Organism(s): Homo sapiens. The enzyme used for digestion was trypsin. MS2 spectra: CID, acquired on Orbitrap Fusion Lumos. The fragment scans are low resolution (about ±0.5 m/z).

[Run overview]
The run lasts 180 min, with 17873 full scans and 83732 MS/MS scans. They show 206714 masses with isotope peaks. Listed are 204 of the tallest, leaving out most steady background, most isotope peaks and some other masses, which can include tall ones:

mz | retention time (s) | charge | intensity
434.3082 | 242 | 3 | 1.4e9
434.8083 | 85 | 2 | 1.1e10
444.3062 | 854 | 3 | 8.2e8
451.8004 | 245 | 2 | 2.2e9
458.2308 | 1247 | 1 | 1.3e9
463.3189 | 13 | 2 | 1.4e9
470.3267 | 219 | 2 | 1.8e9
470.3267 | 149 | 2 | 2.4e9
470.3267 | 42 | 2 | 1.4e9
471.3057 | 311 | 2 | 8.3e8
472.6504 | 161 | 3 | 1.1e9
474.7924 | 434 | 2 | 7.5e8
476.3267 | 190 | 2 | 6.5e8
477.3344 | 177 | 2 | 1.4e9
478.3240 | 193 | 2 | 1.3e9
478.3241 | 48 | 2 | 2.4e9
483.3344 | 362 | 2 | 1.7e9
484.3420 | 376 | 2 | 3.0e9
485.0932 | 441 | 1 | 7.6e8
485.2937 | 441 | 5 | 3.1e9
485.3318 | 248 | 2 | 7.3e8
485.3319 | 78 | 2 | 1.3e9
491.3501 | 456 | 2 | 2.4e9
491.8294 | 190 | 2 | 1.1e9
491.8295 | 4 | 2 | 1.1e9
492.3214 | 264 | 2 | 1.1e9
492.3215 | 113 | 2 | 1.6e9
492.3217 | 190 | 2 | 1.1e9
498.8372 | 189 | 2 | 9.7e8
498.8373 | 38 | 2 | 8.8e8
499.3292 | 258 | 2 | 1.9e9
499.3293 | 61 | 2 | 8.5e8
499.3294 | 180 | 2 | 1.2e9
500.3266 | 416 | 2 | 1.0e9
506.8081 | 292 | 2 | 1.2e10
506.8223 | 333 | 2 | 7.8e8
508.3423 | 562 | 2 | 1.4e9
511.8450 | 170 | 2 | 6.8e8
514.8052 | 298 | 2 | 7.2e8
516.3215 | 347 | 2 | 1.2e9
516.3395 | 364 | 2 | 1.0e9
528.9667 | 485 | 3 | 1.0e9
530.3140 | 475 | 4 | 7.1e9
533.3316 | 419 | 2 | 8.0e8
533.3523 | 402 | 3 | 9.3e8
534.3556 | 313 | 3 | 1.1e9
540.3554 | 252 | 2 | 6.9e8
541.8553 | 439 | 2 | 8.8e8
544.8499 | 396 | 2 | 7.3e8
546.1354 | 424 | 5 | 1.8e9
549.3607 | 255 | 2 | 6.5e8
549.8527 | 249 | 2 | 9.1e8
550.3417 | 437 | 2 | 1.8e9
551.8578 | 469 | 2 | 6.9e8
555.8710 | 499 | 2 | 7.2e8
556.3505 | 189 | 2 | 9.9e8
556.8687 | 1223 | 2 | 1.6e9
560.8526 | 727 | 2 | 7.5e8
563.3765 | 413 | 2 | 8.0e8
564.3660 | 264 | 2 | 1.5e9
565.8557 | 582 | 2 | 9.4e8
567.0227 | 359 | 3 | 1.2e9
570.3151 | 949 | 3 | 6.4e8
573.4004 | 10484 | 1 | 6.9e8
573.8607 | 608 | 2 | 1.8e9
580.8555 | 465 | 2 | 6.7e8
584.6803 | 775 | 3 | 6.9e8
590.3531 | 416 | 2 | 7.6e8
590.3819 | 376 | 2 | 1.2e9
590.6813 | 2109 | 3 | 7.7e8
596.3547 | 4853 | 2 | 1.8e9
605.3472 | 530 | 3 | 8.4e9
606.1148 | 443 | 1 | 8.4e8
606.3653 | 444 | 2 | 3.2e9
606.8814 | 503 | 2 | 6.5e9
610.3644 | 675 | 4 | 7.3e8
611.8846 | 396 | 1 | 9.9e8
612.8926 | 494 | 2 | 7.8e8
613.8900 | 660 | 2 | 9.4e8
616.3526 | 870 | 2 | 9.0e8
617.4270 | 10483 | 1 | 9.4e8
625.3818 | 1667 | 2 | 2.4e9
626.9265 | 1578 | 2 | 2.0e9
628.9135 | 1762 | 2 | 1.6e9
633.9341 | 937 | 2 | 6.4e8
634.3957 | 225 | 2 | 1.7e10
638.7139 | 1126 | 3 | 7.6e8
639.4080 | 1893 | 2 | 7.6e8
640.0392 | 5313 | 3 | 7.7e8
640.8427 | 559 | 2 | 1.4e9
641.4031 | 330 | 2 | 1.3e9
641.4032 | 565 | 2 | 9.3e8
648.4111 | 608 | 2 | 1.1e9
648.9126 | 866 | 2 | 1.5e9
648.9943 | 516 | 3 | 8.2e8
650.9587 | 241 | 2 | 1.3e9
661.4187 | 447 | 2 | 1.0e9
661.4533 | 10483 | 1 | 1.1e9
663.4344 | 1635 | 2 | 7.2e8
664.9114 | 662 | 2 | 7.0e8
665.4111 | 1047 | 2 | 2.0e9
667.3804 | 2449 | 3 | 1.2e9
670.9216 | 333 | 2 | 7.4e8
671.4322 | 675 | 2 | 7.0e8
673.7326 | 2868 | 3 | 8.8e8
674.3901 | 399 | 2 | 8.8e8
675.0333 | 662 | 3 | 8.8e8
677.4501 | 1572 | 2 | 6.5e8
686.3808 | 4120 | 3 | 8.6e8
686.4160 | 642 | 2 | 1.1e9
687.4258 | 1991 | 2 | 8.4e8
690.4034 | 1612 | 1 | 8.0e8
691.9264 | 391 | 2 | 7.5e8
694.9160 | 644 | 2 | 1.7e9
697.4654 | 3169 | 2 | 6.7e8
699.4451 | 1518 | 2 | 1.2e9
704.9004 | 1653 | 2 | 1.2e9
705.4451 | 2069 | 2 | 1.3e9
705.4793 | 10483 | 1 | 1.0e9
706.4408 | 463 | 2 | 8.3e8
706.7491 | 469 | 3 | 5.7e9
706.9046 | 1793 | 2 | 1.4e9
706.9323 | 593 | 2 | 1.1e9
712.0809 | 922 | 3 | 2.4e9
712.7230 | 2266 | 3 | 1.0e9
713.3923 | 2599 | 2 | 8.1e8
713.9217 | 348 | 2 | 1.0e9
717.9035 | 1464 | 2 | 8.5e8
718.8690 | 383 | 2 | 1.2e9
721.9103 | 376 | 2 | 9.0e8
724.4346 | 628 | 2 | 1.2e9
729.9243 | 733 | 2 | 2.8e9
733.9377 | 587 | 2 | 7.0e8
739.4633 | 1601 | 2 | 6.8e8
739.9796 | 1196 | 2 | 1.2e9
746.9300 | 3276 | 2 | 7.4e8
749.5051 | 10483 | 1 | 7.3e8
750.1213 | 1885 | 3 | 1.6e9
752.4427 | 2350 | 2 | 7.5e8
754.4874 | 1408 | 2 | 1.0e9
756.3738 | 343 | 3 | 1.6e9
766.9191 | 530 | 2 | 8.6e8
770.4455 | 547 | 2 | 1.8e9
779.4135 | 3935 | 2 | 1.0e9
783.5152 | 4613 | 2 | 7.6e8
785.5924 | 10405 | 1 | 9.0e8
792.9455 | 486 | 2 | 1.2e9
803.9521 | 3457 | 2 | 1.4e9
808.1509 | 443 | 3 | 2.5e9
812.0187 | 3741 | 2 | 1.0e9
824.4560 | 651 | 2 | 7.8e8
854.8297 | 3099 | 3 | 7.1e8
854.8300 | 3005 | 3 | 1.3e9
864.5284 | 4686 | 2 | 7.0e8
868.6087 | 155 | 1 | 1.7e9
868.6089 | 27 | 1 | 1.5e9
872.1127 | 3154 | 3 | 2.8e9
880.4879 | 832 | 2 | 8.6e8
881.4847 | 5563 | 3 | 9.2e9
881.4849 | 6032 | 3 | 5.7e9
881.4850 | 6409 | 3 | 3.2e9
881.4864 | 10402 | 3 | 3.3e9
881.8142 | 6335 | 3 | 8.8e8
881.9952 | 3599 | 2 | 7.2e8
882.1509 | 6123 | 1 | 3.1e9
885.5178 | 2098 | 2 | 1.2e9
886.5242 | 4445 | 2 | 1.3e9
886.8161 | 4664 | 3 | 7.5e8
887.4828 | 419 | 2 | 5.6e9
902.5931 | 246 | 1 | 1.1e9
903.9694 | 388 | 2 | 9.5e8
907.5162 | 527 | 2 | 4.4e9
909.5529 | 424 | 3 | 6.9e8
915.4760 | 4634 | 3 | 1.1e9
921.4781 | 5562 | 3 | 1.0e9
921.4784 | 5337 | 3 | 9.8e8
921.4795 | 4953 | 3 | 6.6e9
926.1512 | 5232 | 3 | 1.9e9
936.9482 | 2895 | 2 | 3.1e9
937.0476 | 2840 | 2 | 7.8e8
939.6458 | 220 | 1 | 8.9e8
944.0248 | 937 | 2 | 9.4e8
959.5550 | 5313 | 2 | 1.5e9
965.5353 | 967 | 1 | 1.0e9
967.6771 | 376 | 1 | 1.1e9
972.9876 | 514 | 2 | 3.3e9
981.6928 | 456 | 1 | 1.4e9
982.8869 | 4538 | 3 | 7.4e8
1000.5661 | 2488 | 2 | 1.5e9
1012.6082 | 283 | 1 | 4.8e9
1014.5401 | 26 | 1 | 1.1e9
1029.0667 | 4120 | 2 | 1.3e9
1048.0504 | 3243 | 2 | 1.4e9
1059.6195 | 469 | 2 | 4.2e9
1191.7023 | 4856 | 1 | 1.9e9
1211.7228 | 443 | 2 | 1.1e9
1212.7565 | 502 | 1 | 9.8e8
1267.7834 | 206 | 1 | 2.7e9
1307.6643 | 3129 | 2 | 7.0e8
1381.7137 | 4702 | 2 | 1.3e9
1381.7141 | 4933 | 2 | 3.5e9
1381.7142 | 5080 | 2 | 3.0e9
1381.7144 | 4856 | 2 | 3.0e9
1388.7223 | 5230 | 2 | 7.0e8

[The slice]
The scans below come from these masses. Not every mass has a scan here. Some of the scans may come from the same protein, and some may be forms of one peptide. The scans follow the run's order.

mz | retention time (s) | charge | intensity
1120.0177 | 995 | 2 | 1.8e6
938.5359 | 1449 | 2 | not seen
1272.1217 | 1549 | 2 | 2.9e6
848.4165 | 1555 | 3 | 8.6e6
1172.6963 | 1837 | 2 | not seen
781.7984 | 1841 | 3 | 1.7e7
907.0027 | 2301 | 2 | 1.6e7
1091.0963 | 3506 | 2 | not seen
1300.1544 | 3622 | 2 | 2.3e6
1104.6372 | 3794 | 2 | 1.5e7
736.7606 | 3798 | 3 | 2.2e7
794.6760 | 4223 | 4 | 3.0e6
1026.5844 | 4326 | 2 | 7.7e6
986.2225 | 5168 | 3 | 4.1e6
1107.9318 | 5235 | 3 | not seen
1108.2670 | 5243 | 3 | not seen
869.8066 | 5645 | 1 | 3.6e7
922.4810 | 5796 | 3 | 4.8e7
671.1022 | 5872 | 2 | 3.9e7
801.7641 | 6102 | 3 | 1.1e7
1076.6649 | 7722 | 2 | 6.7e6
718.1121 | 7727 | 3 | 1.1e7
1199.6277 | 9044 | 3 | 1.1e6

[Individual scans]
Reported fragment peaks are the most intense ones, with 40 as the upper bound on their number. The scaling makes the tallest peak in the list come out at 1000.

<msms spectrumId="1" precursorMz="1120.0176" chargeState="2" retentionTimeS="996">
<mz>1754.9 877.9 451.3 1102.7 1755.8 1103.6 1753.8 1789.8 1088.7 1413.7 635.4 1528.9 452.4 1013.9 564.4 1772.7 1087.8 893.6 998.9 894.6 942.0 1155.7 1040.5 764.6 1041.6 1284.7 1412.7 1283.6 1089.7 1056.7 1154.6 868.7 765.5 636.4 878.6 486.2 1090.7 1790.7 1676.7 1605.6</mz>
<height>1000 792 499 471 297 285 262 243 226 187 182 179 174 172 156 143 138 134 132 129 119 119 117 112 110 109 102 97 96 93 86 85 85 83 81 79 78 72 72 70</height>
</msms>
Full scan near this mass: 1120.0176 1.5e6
Matched peaks:
451.3 y_1
452.4 y_1 isotope
486.2 b_5
564.4 y_2
635.4 y_3
636.4 y_3 isotope
764.6 y_4 or y_10++
868.7 y_12-H2O++
877.9 y_12++
893.6 y_5
1040.5 y_6
1154.6 y_7
1283.6 y_8
1412.7 y_9
1753.8 y_12
Likeliest peptide: NENGAPEDEENFEEAIK[+304.2071] - 99%
Protein: NEDD8-activating enzyme E1 regulatory subunit (NAE1, Q13564)

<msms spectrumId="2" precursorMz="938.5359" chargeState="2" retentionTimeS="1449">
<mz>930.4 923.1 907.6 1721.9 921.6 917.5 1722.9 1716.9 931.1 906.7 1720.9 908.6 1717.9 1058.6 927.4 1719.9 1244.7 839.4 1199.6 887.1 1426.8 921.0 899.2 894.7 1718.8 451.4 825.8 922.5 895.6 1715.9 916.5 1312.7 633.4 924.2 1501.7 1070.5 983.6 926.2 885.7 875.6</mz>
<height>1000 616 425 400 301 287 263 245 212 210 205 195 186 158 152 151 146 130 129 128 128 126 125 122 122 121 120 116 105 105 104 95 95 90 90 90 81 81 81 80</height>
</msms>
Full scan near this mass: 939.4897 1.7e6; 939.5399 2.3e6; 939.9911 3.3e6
Matched peaks:
451.4 y_1
633.4 b_3
894.7 y_5
930.4 parent-NH3++
Likeliest peptide: [+304.2071]-SQISVYSELNK[+304.2071] - 90%
Protein: Nucleolar protein 11 (NOL11, Q9H8H0)

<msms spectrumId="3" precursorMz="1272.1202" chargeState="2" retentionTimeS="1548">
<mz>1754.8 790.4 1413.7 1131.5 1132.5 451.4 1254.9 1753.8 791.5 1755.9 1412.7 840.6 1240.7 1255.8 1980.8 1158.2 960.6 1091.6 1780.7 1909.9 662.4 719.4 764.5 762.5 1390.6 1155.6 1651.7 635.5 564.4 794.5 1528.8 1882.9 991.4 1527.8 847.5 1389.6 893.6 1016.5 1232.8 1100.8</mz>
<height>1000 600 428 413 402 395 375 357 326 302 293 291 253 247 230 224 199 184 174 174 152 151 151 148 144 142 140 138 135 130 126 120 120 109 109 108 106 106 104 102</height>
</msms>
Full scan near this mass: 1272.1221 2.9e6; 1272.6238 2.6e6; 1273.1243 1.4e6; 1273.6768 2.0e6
Relative to scan 1, the neutral mass is about 304.21 Da heavier. Recurring here: that scan's y_1, y_2, y_3, y_5, y_9 and y_12. Moved by the same mass: that scan's b_5 to 790.4.
Matched peaks:
451.4 y_1
564.4 y_2
635.5 y_3
662.4 b_3
719.4 b_4
762.5 a_5
764.5 y_4
790.4 b_5
791.5 b_5 isotope
893.6 y_5
1016.5 b_7
1131.5 b_8
1389.6 b_10
1412.7 y_9
1527.8 y_10
1528.8 y_10 isotope
1753.8 y_12
Likeliest peptide: [+304.2071]-NENGAPEDEENFEEAIK[+304.2071] - 99%
Protein: NEDD8-activating enzyme E1 regulatory subunit (NAE1, Q13564)

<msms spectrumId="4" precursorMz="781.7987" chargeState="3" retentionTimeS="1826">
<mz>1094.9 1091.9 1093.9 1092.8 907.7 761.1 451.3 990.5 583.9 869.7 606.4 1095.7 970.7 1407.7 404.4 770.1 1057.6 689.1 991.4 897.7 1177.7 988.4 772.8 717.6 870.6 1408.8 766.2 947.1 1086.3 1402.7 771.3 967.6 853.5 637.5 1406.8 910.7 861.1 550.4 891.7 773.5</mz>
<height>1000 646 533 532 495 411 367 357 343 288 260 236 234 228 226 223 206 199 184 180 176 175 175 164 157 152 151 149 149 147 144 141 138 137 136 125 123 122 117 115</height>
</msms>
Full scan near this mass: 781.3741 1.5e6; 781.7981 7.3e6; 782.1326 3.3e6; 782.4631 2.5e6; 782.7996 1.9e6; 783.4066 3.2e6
Matched peaks:
404.4 b_1
451.3 y_1
550.4 y_2
583.9 b_5++
606.4 b_3
637.5 y_3
689.1 b_7++
717.6 b_8++
761.1 b_9++
869.7 y_10++
897.7 b_11++
910.7 y_5
947.1 b_12++
967.6 y_6
970.7 y_12++
1177.7 y_8
Likeliest peptide: [+304.2071]-VSDQK[+304.2071]PLGSWSVK[+304.2071] - 99%
Protein: Nucleolar protein 11 (NOL11, Q9H8H0)

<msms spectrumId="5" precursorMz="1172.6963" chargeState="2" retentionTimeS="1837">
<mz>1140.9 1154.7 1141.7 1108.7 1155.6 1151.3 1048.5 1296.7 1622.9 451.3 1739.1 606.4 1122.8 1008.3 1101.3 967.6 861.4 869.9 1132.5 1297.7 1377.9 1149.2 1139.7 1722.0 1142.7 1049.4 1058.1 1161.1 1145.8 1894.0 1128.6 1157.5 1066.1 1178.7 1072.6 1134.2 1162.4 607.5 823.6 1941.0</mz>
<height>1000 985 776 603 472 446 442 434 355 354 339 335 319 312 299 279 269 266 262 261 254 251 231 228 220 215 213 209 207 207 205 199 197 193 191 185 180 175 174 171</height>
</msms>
Matched peaks:
451.3 y_1
606.4 b_3
607.5 b_3 isotope
823.6 y_4
967.6 y_6
1139.7 a_5
1377.9 b_7
1722.0 y_10-NH3
1739.1 y_10
1894.0 b_12
1941.0 y_12
Likeliest peptide: [+304.2071]-VSDQ[+0.9840]K[+304.2071]PLGSWSVK[+304.2071] - 40%; else [+304.2071]-VSDQK[+304.2071]PLGSWSVK[+304.2071] with an M+1 precursor - 15%
Protein: Nucleolar protein 11 (NOL11, Q9H8H0), if the peptide is right

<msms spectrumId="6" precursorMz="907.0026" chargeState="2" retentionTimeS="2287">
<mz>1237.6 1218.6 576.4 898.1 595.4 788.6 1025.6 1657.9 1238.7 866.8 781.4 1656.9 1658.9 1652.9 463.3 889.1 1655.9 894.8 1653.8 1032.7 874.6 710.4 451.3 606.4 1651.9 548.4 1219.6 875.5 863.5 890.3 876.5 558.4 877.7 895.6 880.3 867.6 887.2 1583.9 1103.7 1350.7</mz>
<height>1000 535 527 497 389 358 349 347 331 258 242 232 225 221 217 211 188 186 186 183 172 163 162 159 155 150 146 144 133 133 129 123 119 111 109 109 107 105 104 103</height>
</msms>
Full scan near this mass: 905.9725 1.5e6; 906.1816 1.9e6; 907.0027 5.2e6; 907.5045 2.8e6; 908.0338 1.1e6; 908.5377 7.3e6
Matched peaks:
451.3 y_1
463.3 b_2
548.4 a_3
558.4 b_3-H2O
576.4 b_3
595.4 y_3
710.4 y_4
781.4 y_5
788.6 b_5
898.1 parent-H2O++
1025.6 y_7
1032.7 b_7
1103.7 b_8
1218.6 b_9
1237.6 y_9
1238.7 y_9 isotope
1350.7 y_10
Likeliest peptide: [+304.2071]-GTIPDMIADSGK[+304.2071] - 99%
Protein: NEDD8-activating enzyme E1 regulatory subunit (NAE1, Q13564)

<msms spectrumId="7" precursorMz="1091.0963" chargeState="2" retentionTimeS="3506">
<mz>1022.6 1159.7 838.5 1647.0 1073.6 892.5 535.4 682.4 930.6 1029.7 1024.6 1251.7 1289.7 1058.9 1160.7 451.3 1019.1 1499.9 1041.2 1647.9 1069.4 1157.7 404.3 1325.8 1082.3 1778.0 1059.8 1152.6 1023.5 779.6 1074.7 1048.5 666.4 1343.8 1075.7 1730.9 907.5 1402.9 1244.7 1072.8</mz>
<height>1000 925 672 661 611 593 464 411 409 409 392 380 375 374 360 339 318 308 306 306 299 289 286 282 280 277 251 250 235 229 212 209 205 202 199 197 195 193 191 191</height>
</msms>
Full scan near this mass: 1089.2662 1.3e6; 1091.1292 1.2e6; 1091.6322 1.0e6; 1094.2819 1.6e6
Matched peaks:
451.3 y_1
535.4 b_2
666.4 b_3
779.6 b_4
892.5 y_6
907.5 b_5
1022.6 b_6
1023.5 b_6 isotope
1082.3 parent-H2O++
1159.7 y_9
1160.7 y_9 isotope
1289.7 b_9
1402.9 y_11
1647.0 y_13
1647.9 y_13 isotope
1730.9 b_14
Likeliest peptide: [+304.2071]-MVMIQDGPLPTGADK[+304.2071] - 99%
Protein: Far upstream element-binding protein 3 (FUBP3, Q96I24)

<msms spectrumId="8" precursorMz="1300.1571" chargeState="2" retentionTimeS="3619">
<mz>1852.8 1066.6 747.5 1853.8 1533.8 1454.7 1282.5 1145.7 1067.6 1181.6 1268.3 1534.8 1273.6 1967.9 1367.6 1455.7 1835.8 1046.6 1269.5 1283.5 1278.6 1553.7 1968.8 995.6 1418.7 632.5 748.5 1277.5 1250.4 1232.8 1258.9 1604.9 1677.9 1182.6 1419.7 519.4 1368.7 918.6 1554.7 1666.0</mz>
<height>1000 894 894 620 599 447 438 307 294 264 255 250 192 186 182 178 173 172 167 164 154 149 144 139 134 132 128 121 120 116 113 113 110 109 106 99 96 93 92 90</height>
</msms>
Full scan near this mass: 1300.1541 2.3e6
Matched peaks:
519.4 b_2
632.5 b_3
747.5 b_4
748.5 b_4 isotope
918.6 b_6
995.6 y_8
1046.6 b_7
1066.6 y_9
1067.6 y_9 isotope
1145.7 b_8
1181.6 y_10
1182.6 y_10 isotope
1232.8 b_9
1367.6 y_12
1368.7 y_12 isotope
1418.7 b_11
1419.7 b_11 isotope
1454.7 y_13
1455.7 y_13 isotope
1533.8 b_12
1534.8 b_12 isotope
1553.7 y_14
1554.7 y_14 isotope
1604.9 b_13
1835.8 y_17-NH3
1852.8 y_17
1853.8 y_17 isotope
1967.9 y_18
1968.8 y_18 isotope
Likeliest peptide: [+304.2071]-TIIDGNQVSGEDAGNNFFLQR - 99%
Protein: NEDD8-activating enzyme E1 regulatory subunit (NAE1, Q13564)

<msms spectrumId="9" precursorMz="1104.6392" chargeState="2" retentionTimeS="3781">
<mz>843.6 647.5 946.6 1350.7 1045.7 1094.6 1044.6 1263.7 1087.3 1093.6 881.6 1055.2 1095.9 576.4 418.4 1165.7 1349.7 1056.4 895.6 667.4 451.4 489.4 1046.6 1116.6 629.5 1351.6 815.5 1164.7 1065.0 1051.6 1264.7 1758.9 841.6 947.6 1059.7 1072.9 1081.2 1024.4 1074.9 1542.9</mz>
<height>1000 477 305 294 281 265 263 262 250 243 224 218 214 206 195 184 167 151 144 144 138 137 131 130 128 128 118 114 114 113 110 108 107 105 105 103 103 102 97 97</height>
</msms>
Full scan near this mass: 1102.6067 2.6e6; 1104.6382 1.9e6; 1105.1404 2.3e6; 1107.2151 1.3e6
Matched peaks:
418.4 b_1
451.4 y_1
667.4 y_3
841.6 b_5-H2O
1044.6 b_7
1093.6 y_7
1095.9 parent-H2O++
1164.7 y_8
1349.7 y_10
Likeliest peptide: [+304.2071]-LLQSIGQAPESISEK[+304.2071] - 90%
Protein: NEDD8-activating enzyme E1 regulatory subunit (NAE1, Q13564)

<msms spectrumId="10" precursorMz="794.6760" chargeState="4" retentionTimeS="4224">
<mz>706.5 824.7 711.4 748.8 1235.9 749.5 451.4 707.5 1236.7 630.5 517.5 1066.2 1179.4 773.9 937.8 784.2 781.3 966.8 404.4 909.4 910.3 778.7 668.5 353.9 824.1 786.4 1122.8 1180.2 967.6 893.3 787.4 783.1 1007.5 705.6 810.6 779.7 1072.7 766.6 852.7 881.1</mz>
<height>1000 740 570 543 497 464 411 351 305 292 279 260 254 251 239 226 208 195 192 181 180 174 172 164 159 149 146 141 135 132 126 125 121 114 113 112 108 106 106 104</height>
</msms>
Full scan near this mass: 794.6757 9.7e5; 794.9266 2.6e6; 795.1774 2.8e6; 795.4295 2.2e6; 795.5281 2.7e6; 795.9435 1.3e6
Matched peaks:
353.9 y_4++
451.4 y_1
630.5 b_4
706.5 y_4
707.5 y_4 isotope
881.1 b_14++
937.8 b_15++
1066.2 b_17++
1122.8 b_18++ or y_18-H2O++
1179.4 b_19++
1235.9 b_20++
Likeliest peptide: [+304.2071]-NGPGFHNDIDSNSTIQEILIPASK[+304.2071] - 90%
Protein: Far upstream element-binding protein 3 (FUBP3, Q96I24)

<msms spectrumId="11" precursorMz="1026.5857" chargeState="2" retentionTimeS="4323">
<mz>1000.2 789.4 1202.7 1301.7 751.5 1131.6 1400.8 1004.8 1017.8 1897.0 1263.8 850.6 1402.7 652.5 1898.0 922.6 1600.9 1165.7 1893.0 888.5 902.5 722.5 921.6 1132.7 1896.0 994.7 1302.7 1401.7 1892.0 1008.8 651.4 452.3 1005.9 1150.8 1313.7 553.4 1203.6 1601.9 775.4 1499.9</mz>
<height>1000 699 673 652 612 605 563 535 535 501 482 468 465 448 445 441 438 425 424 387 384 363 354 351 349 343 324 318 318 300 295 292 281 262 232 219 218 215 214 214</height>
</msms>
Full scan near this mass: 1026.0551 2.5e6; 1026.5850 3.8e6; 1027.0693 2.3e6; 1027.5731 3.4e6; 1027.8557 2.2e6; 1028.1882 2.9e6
Matched peaks:
452.3 b_1
553.4 b_2
651.4 y_12++
652.5 b_3
751.5 b_4
789.4 y_7
850.6 b_5
902.5 y_8
921.6 b_6
1017.8 parent-H2O++
1131.6 y_10
1132.7 y_10 isotope
1150.8 b_8
1202.7 y_11
1203.6 y_11 isotope
1263.8 b_9
1301.7 y_12
1302.7 y_12 isotope
1400.8 y_13
1401.7 y_13 isotope
1499.9 y_14
1600.9 y_15
1601.9 y_15 isotope
Likeliest peptide: [+304.2071]-FTVVVATQLPESTSLR - 99%
Protein: NEDD8-activating enzyme E1 regulatory subunit (NAE1, Q13564)

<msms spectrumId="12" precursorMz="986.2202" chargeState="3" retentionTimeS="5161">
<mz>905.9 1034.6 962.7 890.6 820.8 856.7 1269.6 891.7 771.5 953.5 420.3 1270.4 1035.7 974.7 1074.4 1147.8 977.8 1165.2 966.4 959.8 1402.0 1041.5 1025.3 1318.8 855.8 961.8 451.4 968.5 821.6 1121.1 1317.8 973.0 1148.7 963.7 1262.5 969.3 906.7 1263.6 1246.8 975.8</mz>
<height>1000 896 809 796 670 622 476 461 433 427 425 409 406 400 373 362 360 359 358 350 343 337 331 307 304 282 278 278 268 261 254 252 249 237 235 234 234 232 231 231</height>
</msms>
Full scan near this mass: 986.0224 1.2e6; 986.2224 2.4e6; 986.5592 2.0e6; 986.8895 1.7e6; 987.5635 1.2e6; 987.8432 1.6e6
Matched peaks:
420.3 b_1
451.4 y_1
820.8 b_13++
855.8 b_14++
890.6 y_6
891.7 y_6 isotope
905.9 b_15++
961.8 b_16++
977.8 y_7
1025.3 b_18-H2O++
1034.6 y_8
1035.7 y_8 isotope
1147.8 y_9
1148.7 y_9 isotope
1246.8 y_10
1269.6 y_23++
1317.8 y_11
Likeliest peptide: [+304.2071]-N[+0.9840]GVALTALDQDHVAVLGSPLAASK[+304.2071] - 55%; else [+304.2071]-NGVALTALDQ[+0.9840]DHVAVLGSPLAASK[+304.2071] - 15%
Protein: Nucleolar protein 11 (NOL11, Q9H8H0), if the peptide is right

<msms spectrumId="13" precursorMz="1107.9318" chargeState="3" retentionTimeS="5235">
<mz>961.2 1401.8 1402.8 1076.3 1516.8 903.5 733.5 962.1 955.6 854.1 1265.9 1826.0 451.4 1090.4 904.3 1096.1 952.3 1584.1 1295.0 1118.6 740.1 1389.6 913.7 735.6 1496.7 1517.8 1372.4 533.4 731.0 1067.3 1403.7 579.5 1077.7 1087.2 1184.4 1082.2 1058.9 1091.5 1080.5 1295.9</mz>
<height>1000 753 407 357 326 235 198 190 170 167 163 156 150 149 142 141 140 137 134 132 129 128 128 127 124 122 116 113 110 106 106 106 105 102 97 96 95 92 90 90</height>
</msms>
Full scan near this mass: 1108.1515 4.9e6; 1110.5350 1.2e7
Matched peaks:
451.4 y_1
533.4 b_2
579.5 y_2
733.5 b_4
735.6 y_4
854.1 b_13++
903.5 b_14++
913.7 y_14++
955.6 y_6
961.2 b_15++
1118.6 y_7
1184.4 b_19++
1295.0 y_21++
1372.4 b_23++
1401.8 y_10
1402.8 y_10 isotope
1496.7 b_11
1516.8 y_11
1517.8 y_11 isotope
1826.0 y_14
Likeliest peptide: [+304.2071]-IDSIPHLNNSTPLVDPSVYGYGVQK[+304.2071] - 99%
Protein: Far upstream element-binding protein 3 (FUBP3, Q96I24)

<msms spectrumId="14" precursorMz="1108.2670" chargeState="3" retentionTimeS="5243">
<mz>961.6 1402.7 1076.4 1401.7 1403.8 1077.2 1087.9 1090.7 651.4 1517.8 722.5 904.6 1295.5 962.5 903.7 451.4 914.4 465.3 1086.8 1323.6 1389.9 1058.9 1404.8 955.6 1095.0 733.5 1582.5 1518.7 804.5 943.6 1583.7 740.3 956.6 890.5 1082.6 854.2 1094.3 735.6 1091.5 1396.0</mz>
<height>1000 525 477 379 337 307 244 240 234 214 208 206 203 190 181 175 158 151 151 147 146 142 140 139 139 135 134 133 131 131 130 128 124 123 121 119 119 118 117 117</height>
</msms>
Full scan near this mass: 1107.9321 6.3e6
Matched peaks:
451.4 y_1
733.5 b_4
735.6 y_4
955.6 y_6
961.6 b_15++
1094.3 b_18-H2O++
1295.5 y_21++
1323.6 b_22++
1396.0 y_23++
1401.7 y_10
Likeliest peptide: [+304.2071]-IDSIPHLN[+0.9840]NSTPLVDPSVYGYGVQK[+304.2071] - 35%; else [+304.2071]-IDSIPHLNN[+0.9840]STPLVDPSVYGYGVQK[+304.2071] - 35%
Protein: Far upstream element-binding protein 3 (FUBP3, Q96I24), if the peptide is right

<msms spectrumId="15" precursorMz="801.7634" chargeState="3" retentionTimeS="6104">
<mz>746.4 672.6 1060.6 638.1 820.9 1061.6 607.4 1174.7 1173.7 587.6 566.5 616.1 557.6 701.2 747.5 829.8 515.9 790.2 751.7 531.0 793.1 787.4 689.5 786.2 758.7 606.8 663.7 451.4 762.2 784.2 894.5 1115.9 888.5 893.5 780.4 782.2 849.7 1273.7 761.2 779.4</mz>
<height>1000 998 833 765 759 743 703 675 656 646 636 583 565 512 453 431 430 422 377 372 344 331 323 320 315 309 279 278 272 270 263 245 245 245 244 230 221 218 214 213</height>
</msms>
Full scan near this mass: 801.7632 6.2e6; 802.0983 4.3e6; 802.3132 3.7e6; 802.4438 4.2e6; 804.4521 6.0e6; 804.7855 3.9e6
Matched peaks:
515.9 b_6++
531.0 y_10++
566.5 b_7++
587.6 y_11++
616.1 b_8++
663.7 b_9-H2O++
672.6 b_9++
701.2 b_10++
746.4 b_4
747.5 b_4 isotope
758.7 b_11++
787.4 y_7
829.8 y_15++
849.7 b_13-H2O++
888.5 y_8
893.5 b_5
1060.6 y_10
1173.7 y_11
Likeliest peptide: [+304.2071]-QTPDFHTVIGDTVTGLLER - 99%
Protein: Nucleolar protein 11 (NOL11, Q9H8H0)

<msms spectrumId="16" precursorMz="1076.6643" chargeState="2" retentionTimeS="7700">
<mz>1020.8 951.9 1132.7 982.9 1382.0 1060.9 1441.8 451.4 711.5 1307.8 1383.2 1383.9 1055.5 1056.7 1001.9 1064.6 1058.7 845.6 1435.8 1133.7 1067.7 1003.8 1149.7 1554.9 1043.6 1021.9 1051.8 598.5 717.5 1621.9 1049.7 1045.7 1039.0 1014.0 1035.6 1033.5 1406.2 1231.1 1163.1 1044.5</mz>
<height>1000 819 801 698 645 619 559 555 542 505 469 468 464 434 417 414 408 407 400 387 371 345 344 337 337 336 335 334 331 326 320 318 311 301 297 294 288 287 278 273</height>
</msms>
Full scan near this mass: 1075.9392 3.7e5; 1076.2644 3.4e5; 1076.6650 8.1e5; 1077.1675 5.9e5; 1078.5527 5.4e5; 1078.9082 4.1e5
Matched peaks:
451.4 y_1
598.5 y_2
711.5 y_3
717.5 b_4
845.6 b_5
1003.8 b_7
1020.8 y_6
1021.9 y_6 isotope
1067.7 parent-H2O++
1132.7 b_8
1133.7 b_8 isotope
1149.7 y_7
1307.8 y_9
1435.8 y_10
1441.8 b_11
1554.9 b_12
1621.9 y_12
Likeliest peptide: [+304.2071]-ILSVQGTEPLVLFK[+304.2071] - 99%
Protein: Nucleolar protein 11 (NOL11, Q9H8H0)

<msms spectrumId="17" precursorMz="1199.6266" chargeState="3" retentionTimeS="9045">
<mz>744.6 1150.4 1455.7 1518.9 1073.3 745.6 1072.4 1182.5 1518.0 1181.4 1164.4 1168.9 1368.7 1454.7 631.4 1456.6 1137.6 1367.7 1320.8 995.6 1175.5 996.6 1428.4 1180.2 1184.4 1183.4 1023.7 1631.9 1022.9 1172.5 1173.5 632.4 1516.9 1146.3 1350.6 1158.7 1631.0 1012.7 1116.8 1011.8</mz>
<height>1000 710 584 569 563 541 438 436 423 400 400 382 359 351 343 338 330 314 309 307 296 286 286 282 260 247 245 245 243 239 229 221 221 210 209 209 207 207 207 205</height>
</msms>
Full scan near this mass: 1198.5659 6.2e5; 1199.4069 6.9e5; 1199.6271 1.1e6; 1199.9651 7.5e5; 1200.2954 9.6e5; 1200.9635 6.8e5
Against scan 8, the neutral mass is about 997.56 Da heavier. The peaks in common include scan 8's y_8, y_12 and y_13. Shifted by that mass: that scan's b_2 to 1516.9 (b_12 here).
Matched peaks:
631.4 b_3
744.6 b_4
745.6 b_4 isotope
995.6 y_8
1011.8 b_7
1022.9 b_17++
1072.4 b_18++
1350.6 y_25++
1367.7 y_12
1454.7 y_13
1516.9 b_12
1518.0 b_27++
Likeliest peptide: [+304.2071]-NLVLPGIGSFTIIDGNQVSGEDAGNNFFLQR - 90%
Protein: NEDD8-activating enzyme E1 regulatory subunit (NAE1, Q13564)

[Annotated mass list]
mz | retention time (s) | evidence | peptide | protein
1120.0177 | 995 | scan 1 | NENGAPEDEENFEEAIK[+304.2071] | NAE1
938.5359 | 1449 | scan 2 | [+304.2071]-SQISVYSELNK[+304.2071] | NOL11
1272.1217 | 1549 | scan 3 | [+304.2071]-NENGAPEDEENFEEAIK[+304.2071] | NAE1
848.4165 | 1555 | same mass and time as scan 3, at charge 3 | [+304.2071]-NENGAPEDEENFEEAIK[+304.2071] | NAE1
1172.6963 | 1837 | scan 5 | [+304.2071]-VSDQ[+0.9840]K[+304.2071]PLGSWSVK[+304.2071] (only a guess) | NOL11, if the peptide is right
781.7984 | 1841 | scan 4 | [+304.2071]-VSDQK[+304.2071]PLGSWSVK[+304.2071] | NOL11
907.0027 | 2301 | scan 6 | [+304.2071]-GTIPDMIADSGK[+304.2071] | NAE1
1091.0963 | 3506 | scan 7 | [+304.2071]-MVMIQDGPLPTGADK[+304.2071] | FUBP3
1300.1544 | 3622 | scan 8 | [+304.2071]-TIIDGNQVSGEDAGNNFFLQR | NAE1
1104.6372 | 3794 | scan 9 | [+304.2071]-LLQSIGQAPESISEK[+304.2071] | NAE1
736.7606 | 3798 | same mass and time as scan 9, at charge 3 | [+304.2071]-LLQSIGQAPESISEK[+304.2071] | NAE1
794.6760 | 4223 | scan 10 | [+304.2071]-NGPGFHNDIDSNSTIQEILIPASK[+304.2071] | FUBP3
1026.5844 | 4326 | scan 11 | [+304.2071]-FTVVVATQLPESTSLR | NAE1
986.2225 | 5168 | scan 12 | [+304.2071]-N[+0.9840]GVALTALDQDHVAVLGSPLAASK[+304.2071] (uncertain) | NOL11, if the peptide is right
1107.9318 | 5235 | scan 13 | [+304.2071]-IDSIPHLNNSTPLVDPSVYGYGVQK[+304.2071] | FUBP3
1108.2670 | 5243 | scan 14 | [+304.2071]-IDSIPHLN[+0.9840]NSTPLVDPSVYGYGVQK[+304.2071] (only a guess) | FUBP3, if the peptide is right
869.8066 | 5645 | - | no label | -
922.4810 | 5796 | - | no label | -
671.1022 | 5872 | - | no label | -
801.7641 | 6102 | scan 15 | [+304.2071]-QTPDFHTVIGDTVTGLLER | NOL11
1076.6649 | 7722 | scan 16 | [+304.2071]-ILSVQGTEPLVLFK[+304.2071] | NOL11
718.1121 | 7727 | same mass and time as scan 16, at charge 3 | [+304.2071]-ILSVQGTEPLVLFK[+304.2071] | NOL11
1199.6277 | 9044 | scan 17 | [+304.2071]-NLVLPGIGSFTIIDGNQVSGEDAGNNFFLQR | NAE1

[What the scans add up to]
- Scans 1, 3, 6, 8, 9, 11 and 17: 6 peptides of NEDD8-activating enzyme E1 regulatory subunit (NAE1, Q13564). These scans cover residues 48-78, 123-138, 254-270, 327-338 and 364-378 of its 534 residues.
- Scans 2, 4, 15 and 16: 4 peptides of Nucleolar protein 11 (NOL11, Q9H8H0). These scans cover residues 48-60, 112-125, 425-443 and 680-690 of its 719 residues. Scans 5 and 12 may belong here too.
- Scans 7, 10 and 13: 3 peptides of Far upstream element-binding protein 3 (FUBP3, Q96I24). These scans cover residues 33-57, 150-173 and 196-210 of its 572 residues. Scan 14 may belong here too.